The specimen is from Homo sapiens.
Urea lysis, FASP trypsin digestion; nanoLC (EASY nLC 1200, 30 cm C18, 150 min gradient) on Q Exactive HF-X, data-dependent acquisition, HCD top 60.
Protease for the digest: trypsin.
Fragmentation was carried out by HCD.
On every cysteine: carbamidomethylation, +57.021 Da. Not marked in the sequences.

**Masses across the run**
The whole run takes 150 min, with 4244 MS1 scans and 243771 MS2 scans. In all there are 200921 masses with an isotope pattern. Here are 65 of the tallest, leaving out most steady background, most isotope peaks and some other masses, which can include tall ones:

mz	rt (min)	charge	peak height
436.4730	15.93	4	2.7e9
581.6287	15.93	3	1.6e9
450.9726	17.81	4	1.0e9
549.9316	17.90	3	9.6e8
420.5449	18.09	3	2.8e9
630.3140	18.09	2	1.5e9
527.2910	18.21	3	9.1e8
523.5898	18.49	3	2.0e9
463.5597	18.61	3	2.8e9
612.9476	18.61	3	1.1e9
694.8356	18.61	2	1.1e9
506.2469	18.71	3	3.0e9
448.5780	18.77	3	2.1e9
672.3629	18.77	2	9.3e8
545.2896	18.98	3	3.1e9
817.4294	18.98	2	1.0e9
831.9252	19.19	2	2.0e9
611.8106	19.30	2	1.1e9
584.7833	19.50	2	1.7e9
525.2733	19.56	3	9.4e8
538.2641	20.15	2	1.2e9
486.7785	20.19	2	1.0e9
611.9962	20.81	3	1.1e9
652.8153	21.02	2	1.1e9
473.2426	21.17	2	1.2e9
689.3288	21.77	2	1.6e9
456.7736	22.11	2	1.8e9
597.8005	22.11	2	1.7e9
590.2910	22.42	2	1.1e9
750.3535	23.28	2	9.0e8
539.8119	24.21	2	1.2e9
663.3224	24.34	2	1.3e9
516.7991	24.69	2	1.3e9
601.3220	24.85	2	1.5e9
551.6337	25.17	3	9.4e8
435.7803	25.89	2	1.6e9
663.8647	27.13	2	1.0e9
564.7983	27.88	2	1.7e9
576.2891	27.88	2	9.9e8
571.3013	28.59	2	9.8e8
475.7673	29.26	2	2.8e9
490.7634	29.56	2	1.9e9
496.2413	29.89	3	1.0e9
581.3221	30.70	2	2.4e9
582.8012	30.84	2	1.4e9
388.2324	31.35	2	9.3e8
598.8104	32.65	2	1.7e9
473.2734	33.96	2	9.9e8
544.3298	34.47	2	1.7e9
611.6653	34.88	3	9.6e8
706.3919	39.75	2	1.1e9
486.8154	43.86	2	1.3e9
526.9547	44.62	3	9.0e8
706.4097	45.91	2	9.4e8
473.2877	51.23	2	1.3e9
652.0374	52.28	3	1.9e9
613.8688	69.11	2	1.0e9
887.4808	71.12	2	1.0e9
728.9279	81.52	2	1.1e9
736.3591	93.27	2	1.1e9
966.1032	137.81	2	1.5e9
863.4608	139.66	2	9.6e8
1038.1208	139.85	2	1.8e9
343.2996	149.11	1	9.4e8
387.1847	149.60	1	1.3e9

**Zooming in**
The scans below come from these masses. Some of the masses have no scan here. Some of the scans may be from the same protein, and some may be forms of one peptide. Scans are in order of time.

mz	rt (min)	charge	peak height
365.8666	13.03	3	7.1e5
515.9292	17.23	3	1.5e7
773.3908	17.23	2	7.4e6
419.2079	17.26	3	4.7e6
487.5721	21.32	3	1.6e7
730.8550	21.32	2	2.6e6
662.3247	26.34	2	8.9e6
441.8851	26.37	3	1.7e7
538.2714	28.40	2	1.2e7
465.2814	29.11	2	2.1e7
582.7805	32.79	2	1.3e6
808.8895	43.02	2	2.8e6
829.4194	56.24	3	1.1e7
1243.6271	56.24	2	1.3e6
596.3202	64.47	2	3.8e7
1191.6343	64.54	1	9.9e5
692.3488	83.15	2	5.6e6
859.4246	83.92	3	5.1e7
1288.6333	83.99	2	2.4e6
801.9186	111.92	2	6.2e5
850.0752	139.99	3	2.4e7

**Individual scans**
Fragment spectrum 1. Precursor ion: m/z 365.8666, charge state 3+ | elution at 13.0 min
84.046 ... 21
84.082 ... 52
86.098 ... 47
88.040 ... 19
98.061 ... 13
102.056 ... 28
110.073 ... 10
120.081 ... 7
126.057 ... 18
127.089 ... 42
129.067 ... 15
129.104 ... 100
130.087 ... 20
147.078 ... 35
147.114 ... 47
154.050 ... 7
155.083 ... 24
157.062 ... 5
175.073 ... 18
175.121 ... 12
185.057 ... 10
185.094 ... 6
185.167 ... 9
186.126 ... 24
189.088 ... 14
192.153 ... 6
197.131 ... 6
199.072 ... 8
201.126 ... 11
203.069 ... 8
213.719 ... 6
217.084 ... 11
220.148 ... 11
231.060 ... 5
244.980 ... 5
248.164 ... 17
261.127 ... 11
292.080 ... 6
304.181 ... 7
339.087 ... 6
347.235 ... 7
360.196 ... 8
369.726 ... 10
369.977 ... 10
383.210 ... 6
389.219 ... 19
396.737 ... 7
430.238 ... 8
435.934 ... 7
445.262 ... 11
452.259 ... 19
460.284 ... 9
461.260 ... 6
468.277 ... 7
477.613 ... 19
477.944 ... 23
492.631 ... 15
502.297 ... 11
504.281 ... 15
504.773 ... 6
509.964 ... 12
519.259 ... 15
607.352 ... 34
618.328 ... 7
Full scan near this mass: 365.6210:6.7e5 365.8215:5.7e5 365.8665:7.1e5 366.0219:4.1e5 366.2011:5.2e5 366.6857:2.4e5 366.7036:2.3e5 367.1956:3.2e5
Annotation: 147.11: y1 +K, 248.16: y2 +T, 347.24: y3 +V, 607.35: y5 +PY, 304.18: y5²⁺, 396.74: y7²⁺ +GK, 461.26: y8²⁺ +E, 504.77: y9²⁺ +S, 175.07: b2 +SS, 129.10: y1-H2O, 130.09: y1-NH3, 452.26: y8-H2O²⁺, 157.06: b2-H2O, 147.08: a2, 360.20: precursor-NH3³⁺, 84.05: imm(E-H2O), 84.08: imm(K-NH3), 102.06: imm(E)
Hits:
1. SSEGKPYVTK	0.99

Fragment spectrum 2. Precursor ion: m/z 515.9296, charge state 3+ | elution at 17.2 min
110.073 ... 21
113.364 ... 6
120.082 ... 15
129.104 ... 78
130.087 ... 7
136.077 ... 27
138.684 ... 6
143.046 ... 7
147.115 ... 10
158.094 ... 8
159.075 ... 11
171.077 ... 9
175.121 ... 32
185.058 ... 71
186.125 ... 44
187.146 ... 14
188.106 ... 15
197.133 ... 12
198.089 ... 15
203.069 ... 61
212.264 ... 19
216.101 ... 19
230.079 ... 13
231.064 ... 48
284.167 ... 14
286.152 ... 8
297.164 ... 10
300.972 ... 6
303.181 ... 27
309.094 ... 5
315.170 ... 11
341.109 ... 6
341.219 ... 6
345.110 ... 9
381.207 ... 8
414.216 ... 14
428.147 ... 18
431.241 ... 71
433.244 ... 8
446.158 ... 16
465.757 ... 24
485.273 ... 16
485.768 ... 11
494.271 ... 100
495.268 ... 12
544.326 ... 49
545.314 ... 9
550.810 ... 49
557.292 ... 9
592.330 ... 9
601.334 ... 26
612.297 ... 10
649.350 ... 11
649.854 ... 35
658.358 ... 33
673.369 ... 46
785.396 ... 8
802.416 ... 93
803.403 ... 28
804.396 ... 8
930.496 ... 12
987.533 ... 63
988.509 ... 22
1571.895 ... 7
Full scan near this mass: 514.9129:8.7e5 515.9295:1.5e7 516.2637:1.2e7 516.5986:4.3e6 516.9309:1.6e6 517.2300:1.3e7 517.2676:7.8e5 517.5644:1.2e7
Annotation: 175.12: y1 +R, 303.18: y2 +Q, 431.24: y3 +Q, 544.33: y4 +I, 673.37: y5 +E, 802.42: y6 +E, 930.50: y7 +K, 465.76: y7²⁺, 987.53: y8 +G, 494.27: y8²⁺, 550.81: y9²⁺ +I, 601.33: y10²⁺ +T, 658.36: y11²⁺ +N, 231.06: b2 +DD, 345.11: b3 +N, 446.16: b4 +T, 158.09: y1-NH3, 286.15: y2-NH3, 414.22: y3-NH3, 785.40: y6-NH3, 485.27: y8-H2O²⁺, 592.33: y10-H2O²⁺, 649.35: y11-H2O²⁺, 649.85: y11-NH3²⁺, 428.15: b4-H2O, 203.07: a2, 186.13: int. GK, 188.11: int. NT-CO, 198.09: int. NT-H2O, 216.10: int. NT, 230.08: int. DN, 315.17: int. GKE
Hits:
1. DDNTIGKEEIQQR	0.99

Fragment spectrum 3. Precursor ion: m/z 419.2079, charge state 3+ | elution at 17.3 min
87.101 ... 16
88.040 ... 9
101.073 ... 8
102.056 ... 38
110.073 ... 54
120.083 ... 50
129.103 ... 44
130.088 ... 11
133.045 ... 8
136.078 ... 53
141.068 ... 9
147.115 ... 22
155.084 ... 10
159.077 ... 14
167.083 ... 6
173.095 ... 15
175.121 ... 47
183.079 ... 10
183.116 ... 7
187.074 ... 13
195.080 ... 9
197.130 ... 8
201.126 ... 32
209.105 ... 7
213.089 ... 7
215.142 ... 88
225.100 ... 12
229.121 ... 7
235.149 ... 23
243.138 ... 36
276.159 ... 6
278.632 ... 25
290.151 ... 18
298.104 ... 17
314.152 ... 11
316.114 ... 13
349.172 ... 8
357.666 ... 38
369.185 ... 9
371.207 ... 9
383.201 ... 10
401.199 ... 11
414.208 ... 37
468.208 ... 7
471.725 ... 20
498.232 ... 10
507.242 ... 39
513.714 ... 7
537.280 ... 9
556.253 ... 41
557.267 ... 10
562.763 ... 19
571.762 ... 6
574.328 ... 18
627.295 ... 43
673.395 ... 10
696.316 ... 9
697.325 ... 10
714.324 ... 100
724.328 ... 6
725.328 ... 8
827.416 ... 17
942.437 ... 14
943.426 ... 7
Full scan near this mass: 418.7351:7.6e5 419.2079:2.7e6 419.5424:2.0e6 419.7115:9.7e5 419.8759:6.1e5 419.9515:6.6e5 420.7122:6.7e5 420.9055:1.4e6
Annotation: 175.12: y1 +R, 290.15: y2 +D, 556.25: y4 +HE, 278.63: y4²⁺, 627.30: y5 +A, 314.15: y5²⁺, 714.32: y6 +S, 357.67: y6²⁺, 827.42: y7 +I, 414.21: y7²⁺, 942.44: y8 +D, 471.73: y8²⁺, 507.24: y9²⁺ +A, 571.76: y10²⁺ +E, 243.14: b2 +LE, 696.32: y6-H2O, 498.23: y9-H2O²⁺, 562.76: y10-H2O²⁺, 215.14: a2, 141.07: int. SA-H2O, 159.08: int. SA, 183.12: int. IS-H2O, 187.07: int. AD, 201.13: int. IS, 209.11: int. AH, 229.12: int. DI, 88.04: imm(D), 102.06: imm(E), 110.07: imm(H)
Hits:
1. LEADISAHEDR	0.99

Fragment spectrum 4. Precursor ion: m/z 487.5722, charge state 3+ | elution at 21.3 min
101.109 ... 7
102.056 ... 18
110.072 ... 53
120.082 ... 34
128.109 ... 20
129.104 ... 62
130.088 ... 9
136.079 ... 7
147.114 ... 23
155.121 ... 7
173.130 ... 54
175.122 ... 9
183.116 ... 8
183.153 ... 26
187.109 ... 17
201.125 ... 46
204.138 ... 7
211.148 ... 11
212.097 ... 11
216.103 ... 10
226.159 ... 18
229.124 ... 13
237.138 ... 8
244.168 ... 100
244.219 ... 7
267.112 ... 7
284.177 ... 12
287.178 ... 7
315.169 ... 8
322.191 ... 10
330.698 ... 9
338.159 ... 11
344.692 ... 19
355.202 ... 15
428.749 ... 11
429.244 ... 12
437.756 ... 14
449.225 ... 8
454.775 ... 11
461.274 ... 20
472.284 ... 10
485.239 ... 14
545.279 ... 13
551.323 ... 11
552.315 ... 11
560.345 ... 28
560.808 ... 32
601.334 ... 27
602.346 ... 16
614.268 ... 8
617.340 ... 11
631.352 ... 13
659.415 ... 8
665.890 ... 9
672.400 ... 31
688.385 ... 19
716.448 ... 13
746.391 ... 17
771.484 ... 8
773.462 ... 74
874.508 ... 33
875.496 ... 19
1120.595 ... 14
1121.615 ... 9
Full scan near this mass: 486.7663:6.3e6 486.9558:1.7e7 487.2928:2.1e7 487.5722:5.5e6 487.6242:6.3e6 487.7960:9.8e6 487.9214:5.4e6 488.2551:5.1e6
Annotation: 147.11: y1 +K, 284.18: y2 +H, 631.35: y5 +FTV, 746.39: y6 +D, 267.11: b2 +HE, 614.27: b5 +AFE, 129.10: y1-H2O, 130.09: y1-NH3, 101.11: imm(K), 102.06: imm(E), 110.07: imm(H), 120.08: imm(F)
Hits:
1. HEAFETDFTVHK	0.90

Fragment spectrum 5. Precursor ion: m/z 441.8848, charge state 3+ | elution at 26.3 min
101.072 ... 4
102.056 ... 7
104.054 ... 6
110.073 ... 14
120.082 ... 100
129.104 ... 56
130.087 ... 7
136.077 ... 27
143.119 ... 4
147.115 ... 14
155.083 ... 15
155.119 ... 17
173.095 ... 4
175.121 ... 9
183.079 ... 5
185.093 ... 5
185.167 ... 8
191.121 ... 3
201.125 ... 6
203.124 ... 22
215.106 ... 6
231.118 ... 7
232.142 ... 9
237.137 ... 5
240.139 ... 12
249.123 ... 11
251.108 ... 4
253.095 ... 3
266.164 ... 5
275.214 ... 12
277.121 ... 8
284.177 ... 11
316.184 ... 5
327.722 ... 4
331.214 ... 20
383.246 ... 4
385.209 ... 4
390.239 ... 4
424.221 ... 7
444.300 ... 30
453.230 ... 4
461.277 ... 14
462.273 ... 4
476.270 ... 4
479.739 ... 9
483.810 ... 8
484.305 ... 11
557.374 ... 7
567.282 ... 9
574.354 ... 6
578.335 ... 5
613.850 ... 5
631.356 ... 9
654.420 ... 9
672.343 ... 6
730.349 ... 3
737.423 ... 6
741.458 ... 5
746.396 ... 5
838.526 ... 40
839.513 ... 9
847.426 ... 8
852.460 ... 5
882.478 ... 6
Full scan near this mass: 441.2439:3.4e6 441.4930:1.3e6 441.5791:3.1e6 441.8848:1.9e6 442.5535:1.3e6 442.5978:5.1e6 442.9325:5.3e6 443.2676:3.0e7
Against scan 4, this peptide measures about 137.06 Da lighter. The peaks in common include that scan's y1, y2, y5 and y6.
Annotation: 147.12: y1 +K, 284.18: y2 +H, 383.25: y3 +V, 631.36: y5 +FT, 316.18: y5²⁺, 746.40: y6 +D, 847.43: y7 +T, 424.22: y7²⁺, 129.10: y1-H2O, 130.09: y1-NH3, 266.16: y2-H2O, 479.74: y8-H2O²⁺, 183.08: b2-H2O, 102.06: a1, 173.10: a2, 110.07: imm(H), 120.08: imm(F)
Hits:
1. EAFETDFTVHK	0.90

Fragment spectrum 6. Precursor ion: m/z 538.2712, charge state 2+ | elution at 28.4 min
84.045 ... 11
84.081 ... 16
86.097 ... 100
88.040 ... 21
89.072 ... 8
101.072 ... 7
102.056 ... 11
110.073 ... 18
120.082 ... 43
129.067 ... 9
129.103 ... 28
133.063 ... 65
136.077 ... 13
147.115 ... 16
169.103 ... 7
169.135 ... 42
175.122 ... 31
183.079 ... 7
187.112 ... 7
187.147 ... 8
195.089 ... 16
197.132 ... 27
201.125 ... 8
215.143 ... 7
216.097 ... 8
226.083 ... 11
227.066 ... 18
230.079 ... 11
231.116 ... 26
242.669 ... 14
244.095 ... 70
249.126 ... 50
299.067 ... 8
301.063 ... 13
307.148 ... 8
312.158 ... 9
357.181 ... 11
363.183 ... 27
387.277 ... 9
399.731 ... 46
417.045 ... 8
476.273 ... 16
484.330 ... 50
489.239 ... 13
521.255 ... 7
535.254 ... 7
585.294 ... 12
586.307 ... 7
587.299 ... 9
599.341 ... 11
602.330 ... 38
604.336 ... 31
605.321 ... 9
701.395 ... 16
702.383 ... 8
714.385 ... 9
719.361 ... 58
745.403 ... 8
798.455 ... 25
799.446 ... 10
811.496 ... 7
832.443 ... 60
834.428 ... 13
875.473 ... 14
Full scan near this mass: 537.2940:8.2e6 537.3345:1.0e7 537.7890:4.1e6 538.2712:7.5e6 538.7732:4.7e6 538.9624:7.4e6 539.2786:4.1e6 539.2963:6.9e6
Annotation: 175.12: y1 +R, 363.18: y3 +GM, 476.27: y4 +L, 604.34: y5 +Q, 719.36: y6 +D, 832.44: y7 +L, 244.10: b2 +DQ, 357.18: b3 +L, 587.30: y5-NH3, 226.08: b2-H2O, 227.07: b2-NH3, 88.04: a1, 216.10: a2, 84.05: imm(Q-NH3), 86.10: imm(L/I), 101.07: imm(Q)
Hits:
1. DQLDQLGMR	0.99

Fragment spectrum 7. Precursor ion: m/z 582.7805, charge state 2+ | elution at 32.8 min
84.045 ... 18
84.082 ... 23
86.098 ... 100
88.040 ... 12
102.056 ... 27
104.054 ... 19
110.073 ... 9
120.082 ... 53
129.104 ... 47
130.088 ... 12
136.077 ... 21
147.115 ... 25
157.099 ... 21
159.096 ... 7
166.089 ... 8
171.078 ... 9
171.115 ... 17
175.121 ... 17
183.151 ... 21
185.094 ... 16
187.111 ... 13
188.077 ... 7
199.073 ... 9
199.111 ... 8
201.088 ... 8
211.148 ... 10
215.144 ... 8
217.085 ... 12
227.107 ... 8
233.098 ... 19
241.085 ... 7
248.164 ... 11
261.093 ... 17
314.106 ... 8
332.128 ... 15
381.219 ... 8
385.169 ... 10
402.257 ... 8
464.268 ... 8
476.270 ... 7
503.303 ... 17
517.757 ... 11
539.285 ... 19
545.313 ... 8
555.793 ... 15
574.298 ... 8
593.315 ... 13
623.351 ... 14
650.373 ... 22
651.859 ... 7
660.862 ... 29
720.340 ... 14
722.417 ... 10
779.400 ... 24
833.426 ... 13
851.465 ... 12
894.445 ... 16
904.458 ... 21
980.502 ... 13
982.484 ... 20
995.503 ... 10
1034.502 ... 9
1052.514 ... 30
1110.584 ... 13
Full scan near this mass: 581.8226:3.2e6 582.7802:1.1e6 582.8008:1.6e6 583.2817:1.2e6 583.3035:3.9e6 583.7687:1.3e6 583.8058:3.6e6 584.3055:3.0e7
Annotation: 175.12: y1 +R, 720.34: y5, 833.43: y6 +L, 904.46: y7 +A, 261.09: b2 +ME, 332.13: b3 +A, 233.10: a2, 84.05: imm(E-H2O), 86.10: imm(L/I), 102.06: imm(E), 104.05: imm(M), 159.10: imm(W)
Hits:
1. MEALEETWR	0.60

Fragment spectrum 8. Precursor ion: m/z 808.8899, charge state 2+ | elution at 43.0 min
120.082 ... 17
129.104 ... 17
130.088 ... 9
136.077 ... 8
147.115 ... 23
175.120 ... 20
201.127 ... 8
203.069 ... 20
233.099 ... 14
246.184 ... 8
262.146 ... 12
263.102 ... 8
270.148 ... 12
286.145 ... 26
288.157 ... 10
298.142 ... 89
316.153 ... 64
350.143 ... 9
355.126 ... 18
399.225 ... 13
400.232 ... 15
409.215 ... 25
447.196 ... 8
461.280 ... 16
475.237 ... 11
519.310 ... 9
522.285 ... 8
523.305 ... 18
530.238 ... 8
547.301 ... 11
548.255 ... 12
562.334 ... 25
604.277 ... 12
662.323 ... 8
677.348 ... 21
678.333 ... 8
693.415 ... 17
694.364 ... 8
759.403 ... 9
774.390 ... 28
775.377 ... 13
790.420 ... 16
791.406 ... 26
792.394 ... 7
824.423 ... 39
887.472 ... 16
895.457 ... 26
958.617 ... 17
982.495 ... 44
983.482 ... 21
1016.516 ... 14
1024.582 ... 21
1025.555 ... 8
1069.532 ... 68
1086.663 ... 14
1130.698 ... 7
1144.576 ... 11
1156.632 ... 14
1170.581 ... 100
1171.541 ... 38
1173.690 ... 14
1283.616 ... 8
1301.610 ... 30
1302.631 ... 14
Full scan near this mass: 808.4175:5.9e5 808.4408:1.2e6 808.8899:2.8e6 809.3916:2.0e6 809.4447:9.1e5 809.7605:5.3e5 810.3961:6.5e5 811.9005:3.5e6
Annotation: 147.12: y1 +K, 246.18: y2 +V, 461.28: y4 +SQ, 562.33: y5 +T, 677.35: y6 +D, 824.42: y7 +F, 895.46: y8 +A, 982.50: y9 +S, 1069.53: y10 +S, 1170.58: y11 +T, 1301.61: y12 +M, 203.07: b2 +DS, 316.15: b3 +L, 447.20: b4 +M, 548.26: b5 +T, 129.10: y1-H2O, 130.09: y1-NH3, 1283.62: y12-H2O, 298.14: b3-H2O, 530.24: b5-H2O, 288.16: a3, 201.13: int. SL, 233.10: int. MT, 120.08: imm(F)
Hits:
1. DSLMTSSAFDTSQVK	0.99

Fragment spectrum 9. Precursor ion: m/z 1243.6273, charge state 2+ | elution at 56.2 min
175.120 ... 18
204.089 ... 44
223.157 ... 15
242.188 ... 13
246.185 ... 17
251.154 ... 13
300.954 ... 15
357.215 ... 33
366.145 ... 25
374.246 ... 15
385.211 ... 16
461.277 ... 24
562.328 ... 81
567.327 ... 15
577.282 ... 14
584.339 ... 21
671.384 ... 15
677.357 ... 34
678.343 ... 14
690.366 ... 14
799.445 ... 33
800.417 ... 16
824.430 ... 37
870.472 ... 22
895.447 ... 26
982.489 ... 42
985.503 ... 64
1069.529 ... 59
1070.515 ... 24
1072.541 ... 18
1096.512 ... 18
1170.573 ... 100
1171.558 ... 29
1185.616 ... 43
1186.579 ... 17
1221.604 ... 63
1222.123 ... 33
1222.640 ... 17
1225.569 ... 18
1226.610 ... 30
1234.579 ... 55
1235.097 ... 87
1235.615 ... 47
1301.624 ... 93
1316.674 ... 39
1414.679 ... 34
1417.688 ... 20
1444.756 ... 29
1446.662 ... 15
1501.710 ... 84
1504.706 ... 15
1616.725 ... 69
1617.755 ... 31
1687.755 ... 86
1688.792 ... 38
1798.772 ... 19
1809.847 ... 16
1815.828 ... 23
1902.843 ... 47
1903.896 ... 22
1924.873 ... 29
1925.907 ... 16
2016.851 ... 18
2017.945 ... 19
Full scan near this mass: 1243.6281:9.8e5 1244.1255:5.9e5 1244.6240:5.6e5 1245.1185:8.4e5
Against scan 8, the neutral mass is about 869.47 Da heavier. Recurring here: scan 8's y5, y6, y7, y8, y9, y10, y11 and y12. Shifted by that mass: that scan's b2 to 1072.54 (b10 here), b3 to 1185.62 (b11 here), b4 to 1316.67 (b12 here).
Annotation: 246.19: y2 +VK, 374.25: y3 +Q, 461.28: y4 +S, 562.33: y5 +T, 677.36: y6 +D, 824.43: y7 +F, 895.45: y8 +A, 982.49: y9 +S, 1069.53: y10 +S, 1170.57: y11 +T, 1301.62: y12 +M, 1414.68: y13 +L, 1501.71: y14 +S, 1616.73: y15 +D, 1687.76: y16 +A, 1815.83: y17 +Q, 1902.84: y18 +S, 242.19: b2 +LK, 357.22: b3 +D, 584.34: b5 +LN, 671.38: b6 +S, 799.45: b7 +Q, 870.47: b8 +A, 985.50: b9 +D, 1072.54: b10 +S, 1185.62: b11 +L, 1316.67: b12 +M, 1417.69: b13 +T, 1504.71: b14 +S, 1809.85: b17 +SAF, 1924.87: b18 +D, 577.28: y11-NH3²⁺, 567.33: b5-NH3, 1234.58: precursor-H2O²⁺, 1235.10: precursor-NH3²⁺
Hits:
1. LKDLNSQADSLMTSSAFDTSQVK	0.99

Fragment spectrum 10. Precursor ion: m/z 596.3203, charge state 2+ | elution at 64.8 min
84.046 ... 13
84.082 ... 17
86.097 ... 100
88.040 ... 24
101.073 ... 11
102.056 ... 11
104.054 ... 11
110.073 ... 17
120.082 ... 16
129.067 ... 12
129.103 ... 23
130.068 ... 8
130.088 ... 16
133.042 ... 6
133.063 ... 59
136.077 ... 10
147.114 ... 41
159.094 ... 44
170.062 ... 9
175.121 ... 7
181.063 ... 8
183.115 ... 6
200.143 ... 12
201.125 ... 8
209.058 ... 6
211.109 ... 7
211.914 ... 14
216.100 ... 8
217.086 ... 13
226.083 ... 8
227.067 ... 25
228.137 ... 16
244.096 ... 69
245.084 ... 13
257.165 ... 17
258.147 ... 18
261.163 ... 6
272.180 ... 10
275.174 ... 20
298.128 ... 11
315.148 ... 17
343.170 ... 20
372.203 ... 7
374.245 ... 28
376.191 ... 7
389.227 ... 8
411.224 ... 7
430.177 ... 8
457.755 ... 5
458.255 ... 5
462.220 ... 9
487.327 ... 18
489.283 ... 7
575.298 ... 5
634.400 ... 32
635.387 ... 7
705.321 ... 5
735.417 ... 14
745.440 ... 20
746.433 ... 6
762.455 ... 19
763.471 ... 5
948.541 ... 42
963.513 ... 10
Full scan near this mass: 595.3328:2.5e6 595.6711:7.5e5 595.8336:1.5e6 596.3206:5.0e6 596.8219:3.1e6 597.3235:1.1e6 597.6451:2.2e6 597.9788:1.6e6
Annotation: 147.11: y1 +K, 275.17: y2 +Q, 374.25: y3 +V, 487.33: y4 +L, 634.40: y5 +F, 762.46: y6 +Q, 948.54: y7 +W, 244.10: b2 +DQ, 430.18: b3 +W, 129.10: y1-H2O, 130.09: y1-NH3, 257.17: y2-H2O, 258.15: y2-NH3, 745.44: y6-NH3, 226.08: b2-H2O, 227.07: b2-NH3, 88.04: a1, 216.10: a2, 200.14: int. VQ-CO, 228.14: int. VQ, 261.16: int. FL, 315.15: int. QW, 462.22: int. WQF, 84.05: imm(Q-NH3), 84.08: imm(K-NH3), 86.10: imm(L/I), 101.07: imm(Q), 120.08: imm(F), 159.09: imm(W)
Hits:
1. DQWQFLVQK	0.99

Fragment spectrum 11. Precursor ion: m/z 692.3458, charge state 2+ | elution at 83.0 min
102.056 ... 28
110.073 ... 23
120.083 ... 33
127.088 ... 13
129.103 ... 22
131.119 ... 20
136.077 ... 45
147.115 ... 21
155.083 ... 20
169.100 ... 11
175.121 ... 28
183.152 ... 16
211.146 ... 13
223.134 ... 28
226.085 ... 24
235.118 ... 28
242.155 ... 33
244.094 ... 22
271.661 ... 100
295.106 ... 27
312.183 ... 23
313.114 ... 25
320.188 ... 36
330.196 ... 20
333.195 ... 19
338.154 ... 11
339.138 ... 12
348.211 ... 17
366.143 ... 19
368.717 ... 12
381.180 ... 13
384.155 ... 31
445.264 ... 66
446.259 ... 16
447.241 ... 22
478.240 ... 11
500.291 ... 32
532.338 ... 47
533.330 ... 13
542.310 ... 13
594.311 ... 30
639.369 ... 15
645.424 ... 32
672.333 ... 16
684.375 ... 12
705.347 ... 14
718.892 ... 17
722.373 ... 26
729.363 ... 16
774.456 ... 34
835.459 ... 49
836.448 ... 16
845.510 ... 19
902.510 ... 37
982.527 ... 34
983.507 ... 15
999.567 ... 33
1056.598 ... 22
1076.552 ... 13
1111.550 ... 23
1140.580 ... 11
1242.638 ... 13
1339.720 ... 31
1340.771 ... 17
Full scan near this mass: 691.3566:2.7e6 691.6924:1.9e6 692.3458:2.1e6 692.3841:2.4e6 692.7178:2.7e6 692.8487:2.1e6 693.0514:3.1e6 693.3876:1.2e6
Annotation: 147.12: y1 +K, 333.20: y2 +W, 447.24: y3 +N, 594.31: y4 +F, 722.37: y5 +Q, 835.46: y6 +L, 982.53: y7 +F, 244.09: b2 +EN, 129.10: y1-H2O, 705.35: y5-NH3, 226.09: b2-H2O, 313.11: b3-H2O, 384.16: b4-H2O, 102.06: a1, 120.08: imm(F)
Hits:
1. ENSAFLQFNWK	0.99

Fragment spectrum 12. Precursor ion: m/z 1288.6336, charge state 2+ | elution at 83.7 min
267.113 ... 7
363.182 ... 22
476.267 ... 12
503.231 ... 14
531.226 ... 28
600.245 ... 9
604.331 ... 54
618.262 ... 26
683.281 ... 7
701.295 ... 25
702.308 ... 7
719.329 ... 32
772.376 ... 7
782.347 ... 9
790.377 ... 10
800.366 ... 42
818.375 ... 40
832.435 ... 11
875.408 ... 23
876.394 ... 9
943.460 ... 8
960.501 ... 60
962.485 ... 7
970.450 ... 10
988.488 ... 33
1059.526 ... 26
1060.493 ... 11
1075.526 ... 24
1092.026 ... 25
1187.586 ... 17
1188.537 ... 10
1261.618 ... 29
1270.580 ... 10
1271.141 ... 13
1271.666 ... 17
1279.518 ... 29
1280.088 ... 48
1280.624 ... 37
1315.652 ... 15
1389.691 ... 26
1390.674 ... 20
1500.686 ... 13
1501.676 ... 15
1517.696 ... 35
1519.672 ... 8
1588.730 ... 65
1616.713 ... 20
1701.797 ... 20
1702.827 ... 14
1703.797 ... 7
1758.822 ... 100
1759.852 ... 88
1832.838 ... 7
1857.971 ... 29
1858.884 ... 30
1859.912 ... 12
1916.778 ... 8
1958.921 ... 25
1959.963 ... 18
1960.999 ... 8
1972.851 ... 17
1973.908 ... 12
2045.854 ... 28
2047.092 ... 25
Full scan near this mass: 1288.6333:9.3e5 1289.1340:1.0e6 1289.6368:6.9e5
Relative to scan 6, the neutral mass is about 1500.72 Da heavier. Shared peaks include that scan's y3, y4, y5 and y7.
Annotation: 363.18: y3 +GMR, 476.27: y4 +L, 604.33: y5 +Q, 832.44: y7 +LD, 960.50: y8 +Q, 1075.53: y9 +D, 1261.62: y10 +W, 1389.69: y11 +Q, 1517.70: y12 +Q, 1588.73: y13 +A, 1857.97: y16 +VGL, 1092.03: y19²⁺ +HST, 531.23: b4, 618.26: b5 +S, 818.38: b7 +TV, 875.41: b8 +G, 988.49: b9 +L, 1059.53: b10 +A, 1187.59: b11 +Q, 1315.65: b12 +Q, 1616.71: b14 +WD, 943.46: y8-NH3, 1500.69: y12-NH3, 600.25: b5-H2O, 701.30: b6-H2O, 800.37: b7-H2O, 970.45: b9-H2O, 503.23: a4, 790.38: a7, 1280.09: precursor-NH3²⁺, 267.11: int. EH
Hits:
1. YTEHSTVGLAQQWDQLDQLGMR	0.99

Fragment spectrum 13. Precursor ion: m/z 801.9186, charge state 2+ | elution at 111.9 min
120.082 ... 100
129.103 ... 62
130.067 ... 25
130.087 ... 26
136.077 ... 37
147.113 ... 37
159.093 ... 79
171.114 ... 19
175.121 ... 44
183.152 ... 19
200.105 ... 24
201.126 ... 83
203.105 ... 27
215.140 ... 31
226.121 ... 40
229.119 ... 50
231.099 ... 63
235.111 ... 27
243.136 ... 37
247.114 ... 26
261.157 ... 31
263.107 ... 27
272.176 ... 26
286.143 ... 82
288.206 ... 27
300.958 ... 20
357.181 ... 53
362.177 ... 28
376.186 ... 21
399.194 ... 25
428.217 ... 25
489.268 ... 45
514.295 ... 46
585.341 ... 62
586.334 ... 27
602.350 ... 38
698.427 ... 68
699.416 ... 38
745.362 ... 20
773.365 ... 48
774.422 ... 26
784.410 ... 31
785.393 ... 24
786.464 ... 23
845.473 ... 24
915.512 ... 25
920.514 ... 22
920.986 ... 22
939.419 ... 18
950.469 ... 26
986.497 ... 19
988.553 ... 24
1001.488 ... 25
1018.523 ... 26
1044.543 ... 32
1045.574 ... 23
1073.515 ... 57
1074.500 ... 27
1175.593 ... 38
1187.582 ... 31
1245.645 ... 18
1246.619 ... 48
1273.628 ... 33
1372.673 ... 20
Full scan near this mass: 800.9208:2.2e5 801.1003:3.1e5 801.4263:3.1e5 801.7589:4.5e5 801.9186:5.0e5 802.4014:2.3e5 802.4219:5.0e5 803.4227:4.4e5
Annotation: 147.11: y1 +K, 261.16: y2 +N, 376.19: y3 +D, 489.27: y4 +L, 602.35: y5 +I, 786.46: y7 +AL, 915.51: y8 +E, 1044.54: y9 +E, 1175.59: y10 +M, 1246.62: y11 +A, 229.12: b2 +DL, 286.14: b3 +G, 357.18: b4 +A, 428.22: b5 +A, 129.10: y1-H2O, 130.09: y1-NH3, 201.13: a2, 200.11: int. GAA
Hits:
1. DLGAAMEEALILDNK	0.99

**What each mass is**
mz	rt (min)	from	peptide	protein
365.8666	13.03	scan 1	SSEGKPYVTK	SPTAN1
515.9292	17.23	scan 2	DDNTIGKEEIQQR	SPTAN1
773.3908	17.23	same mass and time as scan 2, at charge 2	DDNTIGKEEIQQR	SPTAN1
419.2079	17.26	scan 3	LEADISAHEDR	SPTAN1
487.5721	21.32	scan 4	HEAFETDFTVHK	SPTAN1
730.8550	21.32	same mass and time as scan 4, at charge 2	HEAFETDFTVHK	SPTAN1
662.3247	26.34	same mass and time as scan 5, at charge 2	EAFETDFTVHK	SPTAN1
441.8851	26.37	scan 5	EAFETDFTVHK	SPTAN1
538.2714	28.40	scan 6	DQLDQLGMR	SPTAN1
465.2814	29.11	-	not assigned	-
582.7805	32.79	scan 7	MEALEETWR (uncertain)	SPTAN1, if the peptide is right
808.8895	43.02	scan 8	DSLMTSSAFDTSQVK	SPTAN1
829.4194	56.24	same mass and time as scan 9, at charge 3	LKDLNSQADSLMTSSAFDTSQVK	SPTAN1
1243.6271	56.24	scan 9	LKDLNSQADSLMTSSAFDTSQVK	SPTAN1
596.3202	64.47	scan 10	DQWQFLVQK	SPTAN1
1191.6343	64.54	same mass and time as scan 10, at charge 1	DQWQFLVQK	SPTAN1
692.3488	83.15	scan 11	ENSAFLQFNWK	SPTAN1
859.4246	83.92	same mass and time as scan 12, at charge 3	YTEHSTVGLAQQWDQLDQLGMR	SPTAN1
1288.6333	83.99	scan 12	YTEHSTVGLAQQWDQLDQLGMR	SPTAN1
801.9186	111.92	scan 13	DLGAAMEEALILDNK	SPTAN1
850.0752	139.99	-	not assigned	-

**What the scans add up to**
- Scans 1, 2, 3, 4, 5, 6, 8, 9, 10, 11, 12 and 13: 12 peptides of Spectrin alpha chain, non-erythrocytic 1 (SPTAN1, Q13813). These scans cover residues 1638-1646, 1703-1736, 1832-1844, 1912-1923, 1974-1984, 2267-2303 and 2417-2426 of its 2472 residues. Scan 7 may belong here too.